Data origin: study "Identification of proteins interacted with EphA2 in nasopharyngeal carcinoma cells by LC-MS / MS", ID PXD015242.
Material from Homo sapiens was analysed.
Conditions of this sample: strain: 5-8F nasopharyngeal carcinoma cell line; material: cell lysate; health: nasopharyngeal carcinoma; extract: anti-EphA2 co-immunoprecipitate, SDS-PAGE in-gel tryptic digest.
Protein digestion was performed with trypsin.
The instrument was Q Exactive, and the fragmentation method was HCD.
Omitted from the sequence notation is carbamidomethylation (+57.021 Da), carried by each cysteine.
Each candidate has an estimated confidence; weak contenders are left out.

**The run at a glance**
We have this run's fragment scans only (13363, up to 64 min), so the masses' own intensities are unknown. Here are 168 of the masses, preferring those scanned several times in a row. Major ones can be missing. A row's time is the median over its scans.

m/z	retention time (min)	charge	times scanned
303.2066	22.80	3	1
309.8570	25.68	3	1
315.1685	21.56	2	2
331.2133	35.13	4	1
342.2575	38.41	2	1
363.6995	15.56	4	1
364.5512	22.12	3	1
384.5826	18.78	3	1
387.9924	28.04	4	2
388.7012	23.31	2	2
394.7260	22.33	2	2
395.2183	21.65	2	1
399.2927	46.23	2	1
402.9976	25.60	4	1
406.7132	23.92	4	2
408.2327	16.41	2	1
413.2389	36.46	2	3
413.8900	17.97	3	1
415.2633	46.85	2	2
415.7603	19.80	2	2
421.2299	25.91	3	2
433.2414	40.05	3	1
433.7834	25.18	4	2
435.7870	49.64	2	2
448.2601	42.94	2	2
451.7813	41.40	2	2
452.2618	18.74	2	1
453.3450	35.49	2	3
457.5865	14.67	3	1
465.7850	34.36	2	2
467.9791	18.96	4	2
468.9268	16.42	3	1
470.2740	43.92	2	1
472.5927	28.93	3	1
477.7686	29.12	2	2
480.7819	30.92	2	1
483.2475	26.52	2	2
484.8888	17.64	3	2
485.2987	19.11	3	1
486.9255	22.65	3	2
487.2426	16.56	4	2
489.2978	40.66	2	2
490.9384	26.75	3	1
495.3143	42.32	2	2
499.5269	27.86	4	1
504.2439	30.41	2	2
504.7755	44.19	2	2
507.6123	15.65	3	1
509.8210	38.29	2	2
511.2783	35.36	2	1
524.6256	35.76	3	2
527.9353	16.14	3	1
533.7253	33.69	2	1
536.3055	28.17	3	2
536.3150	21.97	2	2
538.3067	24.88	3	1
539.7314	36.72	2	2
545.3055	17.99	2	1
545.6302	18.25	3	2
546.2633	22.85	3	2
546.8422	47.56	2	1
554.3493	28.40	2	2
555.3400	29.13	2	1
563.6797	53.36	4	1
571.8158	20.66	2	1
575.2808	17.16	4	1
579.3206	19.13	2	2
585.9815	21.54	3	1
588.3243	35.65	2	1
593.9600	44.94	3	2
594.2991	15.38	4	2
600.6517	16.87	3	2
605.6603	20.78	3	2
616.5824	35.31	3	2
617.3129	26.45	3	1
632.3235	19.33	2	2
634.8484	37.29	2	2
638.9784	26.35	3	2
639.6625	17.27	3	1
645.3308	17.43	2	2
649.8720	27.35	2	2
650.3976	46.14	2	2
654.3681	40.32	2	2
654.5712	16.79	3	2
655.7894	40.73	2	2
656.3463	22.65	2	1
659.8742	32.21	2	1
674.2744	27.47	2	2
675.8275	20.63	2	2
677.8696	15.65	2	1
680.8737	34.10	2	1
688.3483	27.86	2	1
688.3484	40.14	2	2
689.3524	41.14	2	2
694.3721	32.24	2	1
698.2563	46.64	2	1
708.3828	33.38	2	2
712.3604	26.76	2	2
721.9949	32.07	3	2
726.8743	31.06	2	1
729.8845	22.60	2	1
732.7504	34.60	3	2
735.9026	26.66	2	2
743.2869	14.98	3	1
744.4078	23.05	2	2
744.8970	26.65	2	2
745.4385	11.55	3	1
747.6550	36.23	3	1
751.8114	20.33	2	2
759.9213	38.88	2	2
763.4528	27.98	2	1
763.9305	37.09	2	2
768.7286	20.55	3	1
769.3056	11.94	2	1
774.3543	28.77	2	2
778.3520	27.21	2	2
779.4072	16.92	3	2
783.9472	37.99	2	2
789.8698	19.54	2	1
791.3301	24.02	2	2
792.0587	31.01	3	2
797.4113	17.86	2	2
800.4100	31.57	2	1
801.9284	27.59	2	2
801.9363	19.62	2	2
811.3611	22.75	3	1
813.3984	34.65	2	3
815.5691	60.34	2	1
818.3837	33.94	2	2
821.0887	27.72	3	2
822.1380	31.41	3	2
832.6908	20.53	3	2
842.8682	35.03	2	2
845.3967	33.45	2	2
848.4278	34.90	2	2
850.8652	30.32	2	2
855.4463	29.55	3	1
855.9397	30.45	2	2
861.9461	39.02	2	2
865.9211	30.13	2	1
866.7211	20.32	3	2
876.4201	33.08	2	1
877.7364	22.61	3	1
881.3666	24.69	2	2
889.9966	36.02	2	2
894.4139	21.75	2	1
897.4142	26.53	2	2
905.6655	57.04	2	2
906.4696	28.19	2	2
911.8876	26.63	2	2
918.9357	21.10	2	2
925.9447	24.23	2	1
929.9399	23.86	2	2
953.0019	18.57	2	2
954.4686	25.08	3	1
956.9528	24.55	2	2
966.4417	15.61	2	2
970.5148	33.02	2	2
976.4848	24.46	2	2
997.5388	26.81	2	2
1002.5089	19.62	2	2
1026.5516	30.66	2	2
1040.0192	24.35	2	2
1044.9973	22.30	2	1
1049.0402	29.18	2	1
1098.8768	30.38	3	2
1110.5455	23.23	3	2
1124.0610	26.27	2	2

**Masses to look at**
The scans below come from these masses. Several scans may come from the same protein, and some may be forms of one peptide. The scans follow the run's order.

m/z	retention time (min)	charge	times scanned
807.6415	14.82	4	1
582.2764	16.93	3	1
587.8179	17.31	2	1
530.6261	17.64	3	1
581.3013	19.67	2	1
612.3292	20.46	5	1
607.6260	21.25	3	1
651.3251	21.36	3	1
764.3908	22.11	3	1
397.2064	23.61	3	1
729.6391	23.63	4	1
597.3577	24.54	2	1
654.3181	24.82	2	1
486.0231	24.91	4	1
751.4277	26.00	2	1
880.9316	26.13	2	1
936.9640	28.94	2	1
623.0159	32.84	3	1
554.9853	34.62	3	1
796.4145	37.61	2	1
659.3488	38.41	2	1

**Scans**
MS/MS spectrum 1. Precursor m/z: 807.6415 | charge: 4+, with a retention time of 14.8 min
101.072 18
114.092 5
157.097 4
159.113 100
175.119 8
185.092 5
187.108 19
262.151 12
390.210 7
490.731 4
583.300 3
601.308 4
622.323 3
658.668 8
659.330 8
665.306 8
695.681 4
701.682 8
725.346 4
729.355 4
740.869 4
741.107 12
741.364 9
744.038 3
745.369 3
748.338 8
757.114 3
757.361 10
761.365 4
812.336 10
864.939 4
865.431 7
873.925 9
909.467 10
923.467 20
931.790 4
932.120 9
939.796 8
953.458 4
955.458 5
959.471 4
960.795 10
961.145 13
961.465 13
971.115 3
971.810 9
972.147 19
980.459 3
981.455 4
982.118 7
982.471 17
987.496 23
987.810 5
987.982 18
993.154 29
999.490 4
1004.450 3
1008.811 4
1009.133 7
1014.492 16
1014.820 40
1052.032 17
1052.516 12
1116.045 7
Peptide call: SVPSGNRPQQDQQGRPLSVQQQM(ox)M(ox)QQSR (probable)
Source protein: Trinucleotide repeat-containing gene 6A protein (TNRC6A, Q8NDV7)
Ions assigned:
y1+: 175.119
y2+: 262.151
y3+: 390.210
y5+: 665.306
y6+: 812.336
y26+++: 1014.492
b2+: 187.108
b9+: 923.467
y5-CH4SO+: 601.308
y6-CH4SO+: 748.338
a2+: 159.113
immonium Q: 101.072
y26+++ M+1: 1014.820

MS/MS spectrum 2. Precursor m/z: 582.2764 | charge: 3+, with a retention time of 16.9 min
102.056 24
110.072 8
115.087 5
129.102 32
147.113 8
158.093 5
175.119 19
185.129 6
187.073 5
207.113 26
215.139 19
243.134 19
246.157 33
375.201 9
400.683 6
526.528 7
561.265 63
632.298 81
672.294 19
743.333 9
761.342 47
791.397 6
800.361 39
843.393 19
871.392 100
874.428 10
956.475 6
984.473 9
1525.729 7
Peptide call: RQEEEAGALEAGEEAR (secure)
Source protein: Myosin-14 (MYH14, Q7Z406)
Ions assigned:
y1+: 175.119
y2+: 246.157
y3+: 375.201
y5+: 561.265
y6+: 632.298
y7+: 761.342
y8+: 874.428
b5+: 672.294
b6+: 743.333
b7+: 800.361
b7++: 400.683
b8+: 871.392
b9+: 984.473
y1-NH3+: 158.093
a8+: 843.393
a9+: 956.475
internal-AL: 185.129
internal-GE: 187.073
internal-LE-CO: 215.139
internal-LE: 243.134
immonium E: 102.056

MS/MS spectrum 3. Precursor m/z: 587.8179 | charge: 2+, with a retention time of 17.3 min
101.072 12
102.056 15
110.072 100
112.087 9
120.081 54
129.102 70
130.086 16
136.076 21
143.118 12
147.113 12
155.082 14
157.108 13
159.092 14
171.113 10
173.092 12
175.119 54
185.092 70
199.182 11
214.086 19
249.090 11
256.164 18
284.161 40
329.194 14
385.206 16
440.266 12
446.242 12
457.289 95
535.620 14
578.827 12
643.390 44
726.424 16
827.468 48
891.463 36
Peptide call: (ac)-AAVTM(ox)SVPGRK (secure)
Source protein: Myosin-14 (MYH14, Q7Z406)
Ions assigned:
y1+: 147.113
y4+: 457.289
y6+: 643.390
y8+: 891.463
y8++: 446.242
b2+: 185.092
b3+: 284.161
b4+: 385.206
y1-H2O+: 129.102
y1-NH3+: 130.086
y4-NH3+: 440.266
y7-CH4SO+: 726.424
y8-CH4SO+: 827.468
a3+: 256.164
immonium R-NH3: 112.087

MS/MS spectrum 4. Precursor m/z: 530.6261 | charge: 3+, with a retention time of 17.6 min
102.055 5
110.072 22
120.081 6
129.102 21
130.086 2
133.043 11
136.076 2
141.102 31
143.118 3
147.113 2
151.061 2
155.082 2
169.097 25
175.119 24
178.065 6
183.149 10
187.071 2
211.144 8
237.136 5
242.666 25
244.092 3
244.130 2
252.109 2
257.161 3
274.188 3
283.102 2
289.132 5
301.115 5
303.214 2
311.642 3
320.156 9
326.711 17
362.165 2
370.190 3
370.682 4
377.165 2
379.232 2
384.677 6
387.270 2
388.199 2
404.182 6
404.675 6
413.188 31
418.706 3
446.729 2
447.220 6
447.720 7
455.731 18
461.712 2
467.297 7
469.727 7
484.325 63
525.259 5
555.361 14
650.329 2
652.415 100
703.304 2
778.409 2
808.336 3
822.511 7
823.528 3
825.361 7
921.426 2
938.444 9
Peptide call: unassigned

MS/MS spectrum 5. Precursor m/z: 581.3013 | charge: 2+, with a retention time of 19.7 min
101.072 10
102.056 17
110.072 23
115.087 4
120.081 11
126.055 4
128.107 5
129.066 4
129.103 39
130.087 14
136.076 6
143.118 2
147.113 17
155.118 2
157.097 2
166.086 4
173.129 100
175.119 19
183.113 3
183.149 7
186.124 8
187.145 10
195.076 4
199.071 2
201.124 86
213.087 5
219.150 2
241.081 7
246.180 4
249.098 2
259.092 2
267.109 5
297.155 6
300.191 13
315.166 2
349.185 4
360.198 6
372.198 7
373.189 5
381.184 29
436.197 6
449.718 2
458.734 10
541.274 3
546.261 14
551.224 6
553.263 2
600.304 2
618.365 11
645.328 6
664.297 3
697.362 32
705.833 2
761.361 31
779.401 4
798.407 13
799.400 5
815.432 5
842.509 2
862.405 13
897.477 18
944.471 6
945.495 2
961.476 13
Peptide call: TVVTPLDM(ox)NR (secure)
Source protein: DNA topoisomerase 2-binding protein 1 (TOPBP1, Q92547)
Ions assigned:
y1+: 175.119
y3+: 436.197
y4+: 551.224
y6+: 761.361
y6++: 381.184
y7+: 862.405
y8+: 961.476
b2+: 201.124
b3+: 300.191
y3-CH4SO+: 372.198
y6-CH4SO+: 697.362
y6-CH4SO++: 349.185
y7-CH4SO+: 798.407
y8-CH4SO+: 897.477
b2-H2O+: 183.113
a2+: 173.129

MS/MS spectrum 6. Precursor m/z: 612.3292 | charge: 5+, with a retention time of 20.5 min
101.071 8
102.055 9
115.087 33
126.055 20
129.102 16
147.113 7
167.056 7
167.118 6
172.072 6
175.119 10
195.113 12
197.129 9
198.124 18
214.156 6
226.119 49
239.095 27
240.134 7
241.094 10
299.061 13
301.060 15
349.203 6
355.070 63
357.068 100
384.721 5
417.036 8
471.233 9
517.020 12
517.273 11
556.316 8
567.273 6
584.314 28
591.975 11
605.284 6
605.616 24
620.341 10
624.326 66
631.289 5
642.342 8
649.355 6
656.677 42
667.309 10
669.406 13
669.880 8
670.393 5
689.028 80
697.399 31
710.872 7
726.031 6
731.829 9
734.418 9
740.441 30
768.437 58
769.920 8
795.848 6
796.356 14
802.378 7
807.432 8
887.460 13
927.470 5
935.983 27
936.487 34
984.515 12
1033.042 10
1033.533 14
Peptide call: RGAEGILAPQPPPPQQHQERPGAAAIGSAR (probable)
Source protein: Ataxin-2-like protein (ATXN2L, Q8WWM7)
Ions assigned:
y1+: 175.119
y13++: 642.342
y14++: 710.872
y17++: 887.460
y17+++: 591.975
y18++: 935.983
y18+++: 624.326
y19++: 984.515
y19+++: 656.677
y20++: 1033.042
y20+++: 689.028
b5+: 471.233
b6+: 584.314
b7+: 697.399
b7++: 349.203
b8+: 768.437
b8++: 384.721
y6-H2O+: 556.316
y18-NH3++: 927.470
a7+: 669.406
a8+: 740.441
internal-PGA: 226.119
internal-PQPPP: 517.273
immonium Q: 101.071
immonium E: 102.055
y18++ M+1: 936.487

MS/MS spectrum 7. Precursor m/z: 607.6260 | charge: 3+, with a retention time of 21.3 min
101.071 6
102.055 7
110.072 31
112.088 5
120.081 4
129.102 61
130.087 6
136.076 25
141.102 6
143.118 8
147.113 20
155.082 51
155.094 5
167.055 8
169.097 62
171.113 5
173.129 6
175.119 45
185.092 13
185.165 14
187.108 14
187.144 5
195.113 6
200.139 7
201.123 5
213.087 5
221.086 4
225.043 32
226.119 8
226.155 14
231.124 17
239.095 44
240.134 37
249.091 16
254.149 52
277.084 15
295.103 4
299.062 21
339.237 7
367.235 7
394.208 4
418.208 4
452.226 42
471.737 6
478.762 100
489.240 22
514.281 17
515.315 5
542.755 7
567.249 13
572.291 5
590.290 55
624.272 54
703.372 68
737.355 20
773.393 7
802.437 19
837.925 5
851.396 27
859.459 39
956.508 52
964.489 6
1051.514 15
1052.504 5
Peptide call: M(ox)EIDKHSLNIGDYNR (secure)
Source protein: Trinucleotide repeat-containing gene 6A protein (TNRC6A, Q8NDV7)
Ions assigned:
y1+: 175.119
y3+: 452.226
y4+: 567.249
y5+: 624.272
y6+: 737.355
y7+: 851.396
y8+: 964.489
y9+: 1051.514
b2+: 277.084
b9++: 542.755
b2-CH4SO+: 213.087
b10-H2O++: 590.290
a2+: 249.091
immonium E: 102.055
immonium H: 110.072
immonium R-NH3: 112.088
immonium Y: 136.076
Further peaks fit a co-eluting peptide: VSAPGVLTAQDR, charge 2, m/z 607.33; its peaks: b2+ 187.108, y4+ 489.240, y6+ 703.372, y7+ 802.437, y8+ 859.459, y9+ 956.508

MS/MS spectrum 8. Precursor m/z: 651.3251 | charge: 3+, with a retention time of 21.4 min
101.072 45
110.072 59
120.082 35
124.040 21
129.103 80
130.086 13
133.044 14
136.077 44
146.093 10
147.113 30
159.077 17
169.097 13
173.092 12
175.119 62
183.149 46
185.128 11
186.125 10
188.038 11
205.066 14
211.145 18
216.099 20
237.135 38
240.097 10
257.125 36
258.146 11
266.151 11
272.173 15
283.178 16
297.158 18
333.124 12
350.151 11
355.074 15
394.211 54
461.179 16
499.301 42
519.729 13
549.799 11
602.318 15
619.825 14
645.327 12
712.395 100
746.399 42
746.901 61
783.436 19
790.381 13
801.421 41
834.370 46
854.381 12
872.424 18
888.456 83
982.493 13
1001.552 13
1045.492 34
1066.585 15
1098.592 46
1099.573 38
Peptide call: GM(ox)QQPPAQPLSSSQPNLR (probable)
Source protein: Trinucleotide repeat-containing gene 6A protein (TNRC6A, Q8NDV7)
Ions assigned:
y1+: 175.119
y4+: 499.301
y7+: 801.421
y8+: 888.456
y9+: 1001.552
y10+: 1098.592
y10++: 549.799
y14++: 746.399
b2+: 205.066
b3+: 333.124
b4+: 461.179
b8+: 854.381
b8-CH4SO+: 790.381
prec-H2O+++: 645.327
internal-PPA: 266.151
internal-PAQ: 297.158
internal-QPPA: 394.211
immonium Q: 101.072
y14++ M+1: 746.901

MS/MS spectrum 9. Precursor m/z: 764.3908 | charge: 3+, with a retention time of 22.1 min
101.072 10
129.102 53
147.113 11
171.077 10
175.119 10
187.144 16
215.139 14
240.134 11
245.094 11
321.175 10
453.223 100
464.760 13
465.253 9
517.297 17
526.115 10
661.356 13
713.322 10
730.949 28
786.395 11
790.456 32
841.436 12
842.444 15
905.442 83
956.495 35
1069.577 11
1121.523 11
Peptide call: GKEKEVDGLLTSEPM(ox)GSPVSSK (probable)
Source protein: Ataxin-2-like protein (ATXN2L, Q8WWM7)
Ions assigned:
y1+: 147.113
y3+: 321.175
y5+: 517.297
y7+: 661.356
y9+: 905.442
y9++: 453.223
y11+: 1121.523
b7+: 786.395
b9+: 956.495
b10+: 1069.577
y1-H2O+: 129.102
y9-CH4SO+: 841.436
internal-LT-CO: 187.144
internal-LT: 215.139
internal-PM(ox): 245.094

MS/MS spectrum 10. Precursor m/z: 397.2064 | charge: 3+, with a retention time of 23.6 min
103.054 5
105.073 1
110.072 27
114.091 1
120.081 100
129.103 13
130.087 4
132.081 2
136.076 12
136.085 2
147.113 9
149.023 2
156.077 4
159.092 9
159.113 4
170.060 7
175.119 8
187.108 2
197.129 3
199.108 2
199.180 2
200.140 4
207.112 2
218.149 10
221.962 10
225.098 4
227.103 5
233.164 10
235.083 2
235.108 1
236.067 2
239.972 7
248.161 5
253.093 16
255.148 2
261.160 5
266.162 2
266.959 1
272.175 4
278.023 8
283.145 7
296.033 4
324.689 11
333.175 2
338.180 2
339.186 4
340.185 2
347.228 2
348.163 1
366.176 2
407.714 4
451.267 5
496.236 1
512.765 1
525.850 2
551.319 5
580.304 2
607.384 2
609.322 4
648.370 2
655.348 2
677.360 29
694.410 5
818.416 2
Peptide call: FLDHPEIYR (secure)
Source protein: Paired amphipathic helix protein Sin3b (SIN3B, O75182)
Ions assigned:
y1+: 175.119
y2+: 338.180
y3+: 451.267
y4+: 580.304
y5+: 677.360
y5++: 339.186
y6++: 407.714
b2+: 261.160
y8-H2O++: 512.765
a2+: 233.164
internal-PE-CO: 199.108
internal-DH-CO: 225.098
internal-PE: 227.103
internal-DH: 253.093
internal-PEI: 340.185
internal-LDH: 366.176
immonium H: 110.072
immonium F: 120.081
immonium Y: 136.076

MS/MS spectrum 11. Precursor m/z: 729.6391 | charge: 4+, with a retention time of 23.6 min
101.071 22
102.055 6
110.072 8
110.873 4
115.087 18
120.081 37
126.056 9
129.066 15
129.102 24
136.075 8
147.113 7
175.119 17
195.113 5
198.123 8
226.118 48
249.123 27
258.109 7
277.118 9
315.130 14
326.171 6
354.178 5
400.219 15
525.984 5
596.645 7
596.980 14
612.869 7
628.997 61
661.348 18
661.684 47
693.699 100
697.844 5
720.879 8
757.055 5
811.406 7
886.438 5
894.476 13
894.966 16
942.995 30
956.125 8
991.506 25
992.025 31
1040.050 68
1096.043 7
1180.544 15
Peptide call: GAEGILAPQPPPPQQHQE(me)RPGAAAIGSAR (outside chance); GAEGILAPQPPPPQQHQER(me)PGAAAIGSAR (outside chance)
Too few site-determining ions to place the modification firmly.
Source protein: Ataxin-2-like protein (ATXN2L, Q8WWM7), if the peptide is right
Ions assigned (best match):
y1+: 175.119
y17++: 894.476
y17+++: 596.645
y18++: 942.995
y18+++: 628.997
y19++: 991.506
y19+++: 661.348
y20++: 1040.050
y20+++: 693.699
b2+: 129.066
b3+: 258.109
b4+: 315.130
a2+: 101.071
internal-PP: 195.113
internal-PQ-CO: 198.123
internal-PQ: 226.118
internal-PQQ: 354.178
immonium E: 102.055
immonium H: 110.072
y17+++ M+1: 596.980

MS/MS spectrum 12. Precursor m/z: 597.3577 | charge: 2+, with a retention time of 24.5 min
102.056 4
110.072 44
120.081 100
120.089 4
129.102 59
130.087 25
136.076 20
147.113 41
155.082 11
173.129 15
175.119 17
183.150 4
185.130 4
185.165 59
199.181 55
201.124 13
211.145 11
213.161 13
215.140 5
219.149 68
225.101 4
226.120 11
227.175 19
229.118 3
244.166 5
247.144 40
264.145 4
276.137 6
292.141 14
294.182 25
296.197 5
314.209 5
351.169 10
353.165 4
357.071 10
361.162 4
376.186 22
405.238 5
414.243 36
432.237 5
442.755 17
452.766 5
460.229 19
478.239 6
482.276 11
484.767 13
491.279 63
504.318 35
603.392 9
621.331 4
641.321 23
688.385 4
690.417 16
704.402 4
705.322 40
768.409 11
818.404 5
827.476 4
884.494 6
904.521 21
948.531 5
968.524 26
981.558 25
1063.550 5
Peptide call: VLPGHSVPLFK (secure)
Source protein: DNA topoisomerase 2-binding protein 1 (TOPBP1, Q92547)
Ions assigned:
y1+: 147.113
y2+: 294.182
y4+: 504.318
y5+: 603.392
y6+: 690.417
y7+: 827.476
y7++: 414.243
y8+: 884.494
y8++: 442.755
y9+: 981.558
y9++: 491.279
b2+: 213.161
y1-H2O+: 129.102
y1-NH3+: 130.087
y7-H2O++: 405.238
y9-H2O++: 482.276
a2+: 185.165
internal-PG: 155.082
internal-LP-CO: 183.150
internal-LP: 211.145
internal-HS: 225.101
internal-PGH: 292.141
internal-PGHSV: 478.239
immonium H: 110.072
immonium F: 120.081

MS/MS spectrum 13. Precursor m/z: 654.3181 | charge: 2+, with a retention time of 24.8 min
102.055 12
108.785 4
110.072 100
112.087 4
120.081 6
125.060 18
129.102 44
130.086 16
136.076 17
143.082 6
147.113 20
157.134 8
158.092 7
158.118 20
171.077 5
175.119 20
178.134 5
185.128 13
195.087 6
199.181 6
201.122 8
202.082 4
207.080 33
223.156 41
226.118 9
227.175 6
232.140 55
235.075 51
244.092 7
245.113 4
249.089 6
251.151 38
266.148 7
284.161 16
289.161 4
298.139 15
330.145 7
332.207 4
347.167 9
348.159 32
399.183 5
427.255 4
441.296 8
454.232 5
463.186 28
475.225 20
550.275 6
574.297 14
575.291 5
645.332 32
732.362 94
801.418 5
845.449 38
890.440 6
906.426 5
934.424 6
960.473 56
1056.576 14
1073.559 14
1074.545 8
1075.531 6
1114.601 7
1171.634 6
Peptide call: M(ox)SLDISAVQDGR (secure)
Source protein: DNA topoisomerase 2-binding protein 1 (TOPBP1, Q92547)
Ions assigned:
y1+: 175.119
y2+: 232.140
y3+: 347.167
y4+: 475.225
y5+: 574.297
y6+: 645.332
y7+: 732.362
y8+: 845.449
y9+: 960.473
y10+: 1073.559
b2+: 235.075
b3+: 348.159
b4+: 463.186
y1-NH3+: 158.092
b2-CH4SO+: 171.077
b3-CH4SO+: 284.161
b3-H2O+: 330.145
a2+: 207.080
internal-SL: 201.122
internal-QD: 244.092
immonium R-NH3: 112.087

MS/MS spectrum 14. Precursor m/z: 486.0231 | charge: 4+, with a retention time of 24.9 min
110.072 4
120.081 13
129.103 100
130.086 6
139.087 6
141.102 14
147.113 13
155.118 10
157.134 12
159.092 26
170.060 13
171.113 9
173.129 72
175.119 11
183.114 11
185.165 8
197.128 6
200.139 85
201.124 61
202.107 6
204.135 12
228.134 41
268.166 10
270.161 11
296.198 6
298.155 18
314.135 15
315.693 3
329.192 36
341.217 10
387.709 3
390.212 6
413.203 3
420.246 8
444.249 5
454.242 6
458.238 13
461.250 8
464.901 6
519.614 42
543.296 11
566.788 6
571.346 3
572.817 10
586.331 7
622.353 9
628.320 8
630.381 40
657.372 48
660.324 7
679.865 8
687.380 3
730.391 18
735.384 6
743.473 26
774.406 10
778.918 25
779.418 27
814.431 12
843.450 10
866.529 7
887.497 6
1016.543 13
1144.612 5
Peptide call: ISLAPTDVKELSTKEPGR (secure)
Source protein: Ataxin-2-like protein (ATXN2L, Q8WWM7)
Ions assigned:
y1+: 175.119
y3+: 329.192
y4+: 458.238
y5+: 586.331
y6+: 687.380
y7+: 774.406
y7++: 387.709
y8+: 887.497
y8++: 444.249
y9+: 1016.543
y10+: 1144.612
y10++: 572.817
y11++: 622.353
y12++: 679.865
y13++: 730.391
y14++: 778.918
y14+++: 519.614
y15++: 814.431
y15+++: 543.296
b2+: 201.124
b2-H2O+: 183.114
b3-H2O+: 296.198
b8-H2O+: 779.418
a2+: 173.129
internal-PTD: 314.135
internal-PTDV: 413.203

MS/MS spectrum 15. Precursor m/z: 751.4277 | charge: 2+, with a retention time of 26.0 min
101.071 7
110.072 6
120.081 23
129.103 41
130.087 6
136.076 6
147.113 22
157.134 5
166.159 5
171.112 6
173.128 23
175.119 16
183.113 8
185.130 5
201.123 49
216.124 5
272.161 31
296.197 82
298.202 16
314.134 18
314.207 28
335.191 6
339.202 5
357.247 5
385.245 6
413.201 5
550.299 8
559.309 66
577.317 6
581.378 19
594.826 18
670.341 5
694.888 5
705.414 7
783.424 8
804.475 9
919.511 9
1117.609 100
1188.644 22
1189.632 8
Against scan 14, this peptide measures about 439.22 Da lighter. Recurring here: that scan's b2+. Moved by the same mass, divided by the ion's charge: that scan's y5+ to 147.113 (y1+ here), y7+ to 335.191 (y3+ here), y9+ to 577.317 (y5+ here), y14++ to 559.309 (y10++ here), y15++ to 594.826 (y11++ here).
Peptide call: ISLAPTDVKELSTK (secure)
Source protein: Ataxin-2-like protein (ATXN2L, Q8WWM7)
Ions assigned:
y1+: 147.113
y3+: 335.191
y5+: 577.317
y6+: 705.414
y7+: 804.475
y8+: 919.511
y10+: 1117.609
y10++: 559.309
y11+: 1188.644
y11++: 594.826
y13++: 694.888
b2+: 201.123
b3+: 314.207
b4+: 385.245
y1-H2O+: 129.103
y1-NH3+: 130.087
y10-H2O++: 550.299
b2-H2O+: 183.113
b3-H2O+: 296.197
a2+: 173.128
a4+: 357.247
internal-LA-CO: 157.134
internal-LA: 185.130
internal-SLA: 272.161
internal-PTD: 314.134
internal-PTDV: 413.201
internal-PTDVKE: 670.341

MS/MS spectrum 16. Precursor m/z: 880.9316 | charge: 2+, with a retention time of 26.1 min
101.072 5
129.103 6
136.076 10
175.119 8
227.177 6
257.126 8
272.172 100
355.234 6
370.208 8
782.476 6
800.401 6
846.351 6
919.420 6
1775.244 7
Peptide call: LLQQLAM(ox)TGSEEGDPR (probable)
Source protein: GTPase-activating protein and VPS9 domain-containing protein 1 (GAPVD1, Q14C86)
Ions assigned:
y1+: 175.119
y2+: 272.172
y8+: 846.351
b2+: 227.177
b3+: 355.234
internal-QQ: 257.126
internal-LQQ: 370.208
immonium Q: 101.072

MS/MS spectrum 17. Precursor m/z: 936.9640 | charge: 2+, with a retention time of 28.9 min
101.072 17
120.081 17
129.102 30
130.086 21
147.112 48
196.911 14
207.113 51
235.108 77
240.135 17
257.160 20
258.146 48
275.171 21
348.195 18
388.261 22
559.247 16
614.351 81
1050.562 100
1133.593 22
Peptide call: SFLDNVM(ox)PHTTPELQK (probable)
Source protein: Trinucleotide repeat-containing gene 6A protein (TNRC6A, Q8NDV7)
Ions assigned:
y1+: 147.112
y2+: 275.171
y3+: 388.261
y5+: 614.351
y9+: 1050.562
b2+: 235.108
b3+: 348.195
y1-H2O+: 129.102
y1-NH3+: 130.086
y2-H2O+: 257.160
y2-NH3+: 258.146
y10-CH4SO+: 1133.593
b5-H2O+: 559.247
a2+: 207.113
immonium Q: 101.072
immonium F: 120.081

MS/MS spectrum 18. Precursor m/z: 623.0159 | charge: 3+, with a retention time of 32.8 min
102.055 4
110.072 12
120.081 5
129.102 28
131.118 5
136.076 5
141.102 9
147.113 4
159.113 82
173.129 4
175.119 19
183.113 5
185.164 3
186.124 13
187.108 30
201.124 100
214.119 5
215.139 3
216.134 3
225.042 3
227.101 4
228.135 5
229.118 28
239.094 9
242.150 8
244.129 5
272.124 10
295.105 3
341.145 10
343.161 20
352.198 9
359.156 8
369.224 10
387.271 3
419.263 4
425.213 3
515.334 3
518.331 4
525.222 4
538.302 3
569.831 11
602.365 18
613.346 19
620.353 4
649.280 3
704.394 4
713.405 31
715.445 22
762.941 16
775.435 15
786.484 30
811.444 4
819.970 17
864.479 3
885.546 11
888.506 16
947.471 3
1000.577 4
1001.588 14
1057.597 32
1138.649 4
Peptide call: DLNVSVTHLIAGEVGSKK (secure)
Source protein: DNA topoisomerase 2-binding protein 1 (TOPBP1, Q92547)
Ions assigned:
y1+: 147.113
y4+: 419.263
y5+: 518.331
y7+: 704.394
y8+: 775.435
y9+: 888.506
y10+: 1001.588
y11+: 1138.649
y11++: 569.831
y12++: 620.353
y14++: 713.405
y15++: 762.941
y16++: 819.970
b2+: 229.118
b3+: 343.161
y1-H2O+: 129.102
y16-NH3++: 811.444
b8-NH3++: 425.213
b10-NH3++: 538.302
a2+: 201.124
internal-VS-CO: 159.113
internal-NV-CO: 186.124
internal-VS: 187.108
internal-NV: 214.119
internal-SK: 216.134
internal-LN: 228.135
internal-IAG: 242.150
internal-VGS: 244.129
internal-THL: 352.198
immonium E: 102.055
immonium H: 110.072

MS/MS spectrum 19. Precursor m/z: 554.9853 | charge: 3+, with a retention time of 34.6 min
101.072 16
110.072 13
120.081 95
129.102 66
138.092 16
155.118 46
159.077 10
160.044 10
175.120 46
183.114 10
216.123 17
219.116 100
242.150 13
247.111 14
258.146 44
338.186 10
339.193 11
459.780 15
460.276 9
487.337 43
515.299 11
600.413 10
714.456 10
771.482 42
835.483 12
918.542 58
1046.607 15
Peptide call: M(ox)VSAVLQFGNIALKR (secure)
Source protein: Myosin-14 (MYH14, Q7Z406)
Ions assigned:
y1+: 175.120
y4+: 487.337
y5+: 600.413
y6+: 714.456
y7+: 771.482
y8+: 918.542
y8++: 459.780
y9+: 1046.607
b2+: 247.111
y9-NH3++: 515.299
b2-CH4SO+: 183.114
a2+: 219.116
internal-SA: 159.077
internal-LQ: 242.150
internal-VSA: 258.146
immonium Q: 101.072
immonium F: 120.081

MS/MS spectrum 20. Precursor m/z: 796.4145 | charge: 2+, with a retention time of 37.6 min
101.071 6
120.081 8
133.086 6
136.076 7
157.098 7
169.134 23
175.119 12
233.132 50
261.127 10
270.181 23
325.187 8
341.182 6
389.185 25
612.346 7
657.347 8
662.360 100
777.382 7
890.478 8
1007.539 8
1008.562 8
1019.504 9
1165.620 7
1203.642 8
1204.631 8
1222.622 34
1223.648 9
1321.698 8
Peptide call: M(ox)IQALELDPNLYR (secure)
Source protein: Myosin-14 (MYH14, Q7Z406)
Ions assigned:
y1+: 175.119
y5+: 662.360
y6+: 777.382
y7+: 890.478
y8+: 1019.504
y10+: 1203.642
b2+: 261.127
b3+: 389.185
y11-H2O++: 657.347
b3-CH4SO+: 325.187
a2+: 233.132
immonium Q: 101.071
immonium Y: 136.076

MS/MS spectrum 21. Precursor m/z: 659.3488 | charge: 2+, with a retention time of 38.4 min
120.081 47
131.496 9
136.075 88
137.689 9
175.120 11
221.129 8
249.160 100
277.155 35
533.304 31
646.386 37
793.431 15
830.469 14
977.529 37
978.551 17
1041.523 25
Peptide call: YIFTM(ox)LSSLAR (secure)
Source protein: DNA topoisomerase 2-alpha (TOP2A, P11388)
Ions assigned:
y1+: 175.120
y5+: 533.304
y6+: 646.386
y7+: 793.431
y9+: 1041.523
b2+: 277.155
y8-CH4SO+: 830.469
a2+: 249.160
immonium F: 120.081
immonium Y: 136.075

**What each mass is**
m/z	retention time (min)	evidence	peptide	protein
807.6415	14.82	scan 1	SVPSGNRPQQDQQGRPLSVQQQM(ox)M(ox)QQSR	TNRC6A
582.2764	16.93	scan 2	RQEEEAGALEAGEEAR	MYH14
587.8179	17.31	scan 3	(ac)-AAVTM(ox)SVPGRK	MYH14
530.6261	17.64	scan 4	unknown	-
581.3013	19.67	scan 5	TVVTPLDM(ox)NR	TOPBP1
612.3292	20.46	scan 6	RGAEGILAPQPPPPQQHQERPGAAAIGSAR	ATXN2L
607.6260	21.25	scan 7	M(ox)EIDKHSLNIGDYNR	TNRC6A
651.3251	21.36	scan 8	GM(ox)QQPPAQPLSSSQPNLR	TNRC6A
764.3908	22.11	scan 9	GKEKEVDGLLTSEPM(ox)GSPVSSK	ATXN2L
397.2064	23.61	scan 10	FLDHPEIYR	SIN3B
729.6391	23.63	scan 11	GAEGILAPQPPPPQQHQE(me)RPGAAAIGSAR (only a guess)	ATXN2L, if the peptide is right
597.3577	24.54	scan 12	VLPGHSVPLFK	TOPBP1
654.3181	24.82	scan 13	M(ox)SLDISAVQDGR	TOPBP1
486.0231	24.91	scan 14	ISLAPTDVKELSTKEPGR	ATXN2L
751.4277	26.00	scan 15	ISLAPTDVKELSTK	ATXN2L
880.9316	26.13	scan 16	LLQQLAM(ox)TGSEEGDPR	GAPVD1
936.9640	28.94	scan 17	SFLDNVM(ox)PHTTPELQK	TNRC6A
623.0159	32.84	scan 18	DLNVSVTHLIAGEVGSKK	TOPBP1
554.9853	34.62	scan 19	M(ox)VSAVLQFGNIALKR	MYH14
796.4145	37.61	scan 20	M(ox)IQALELDPNLYR	MYH14
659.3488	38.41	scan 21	YIFTM(ox)LSSLAR	TOP2A

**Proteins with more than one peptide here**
- Scans 1, 7, 8 and 17: 4 peptides of Trinucleotide repeat-containing gene 6A protein (TNRC6A, Q8NDV7). These scans cover residues 1239-1253, 1346-1363, 1431-1458 and 1485-1500 of its 1962 residues.
- Scans 2, 3, 19 and 20: 4 peptides of Myosin-14 (MYH14, Q7Z406). These scans cover residues 2-12, 368-382, 767-779 and 1396-1411 of its 1995 residues.
- Scans 5, 12, 13 and 18: 4 peptides of DNA topoisomerase 2-binding protein 1 (TOPBP1, Q92547). These scans cover residues 138-155, 776-785, 997-1008 and 1422-1432 of its 1522 residues.
- Scans 6, 9, 14 and 15: 4 peptides of Ataxin-2-like protein (ATXN2L, Q8WWM7). These scans cover residues 71-100, 499-516 and 578-599 of its 1075 residues. Scan 11 may belong here too.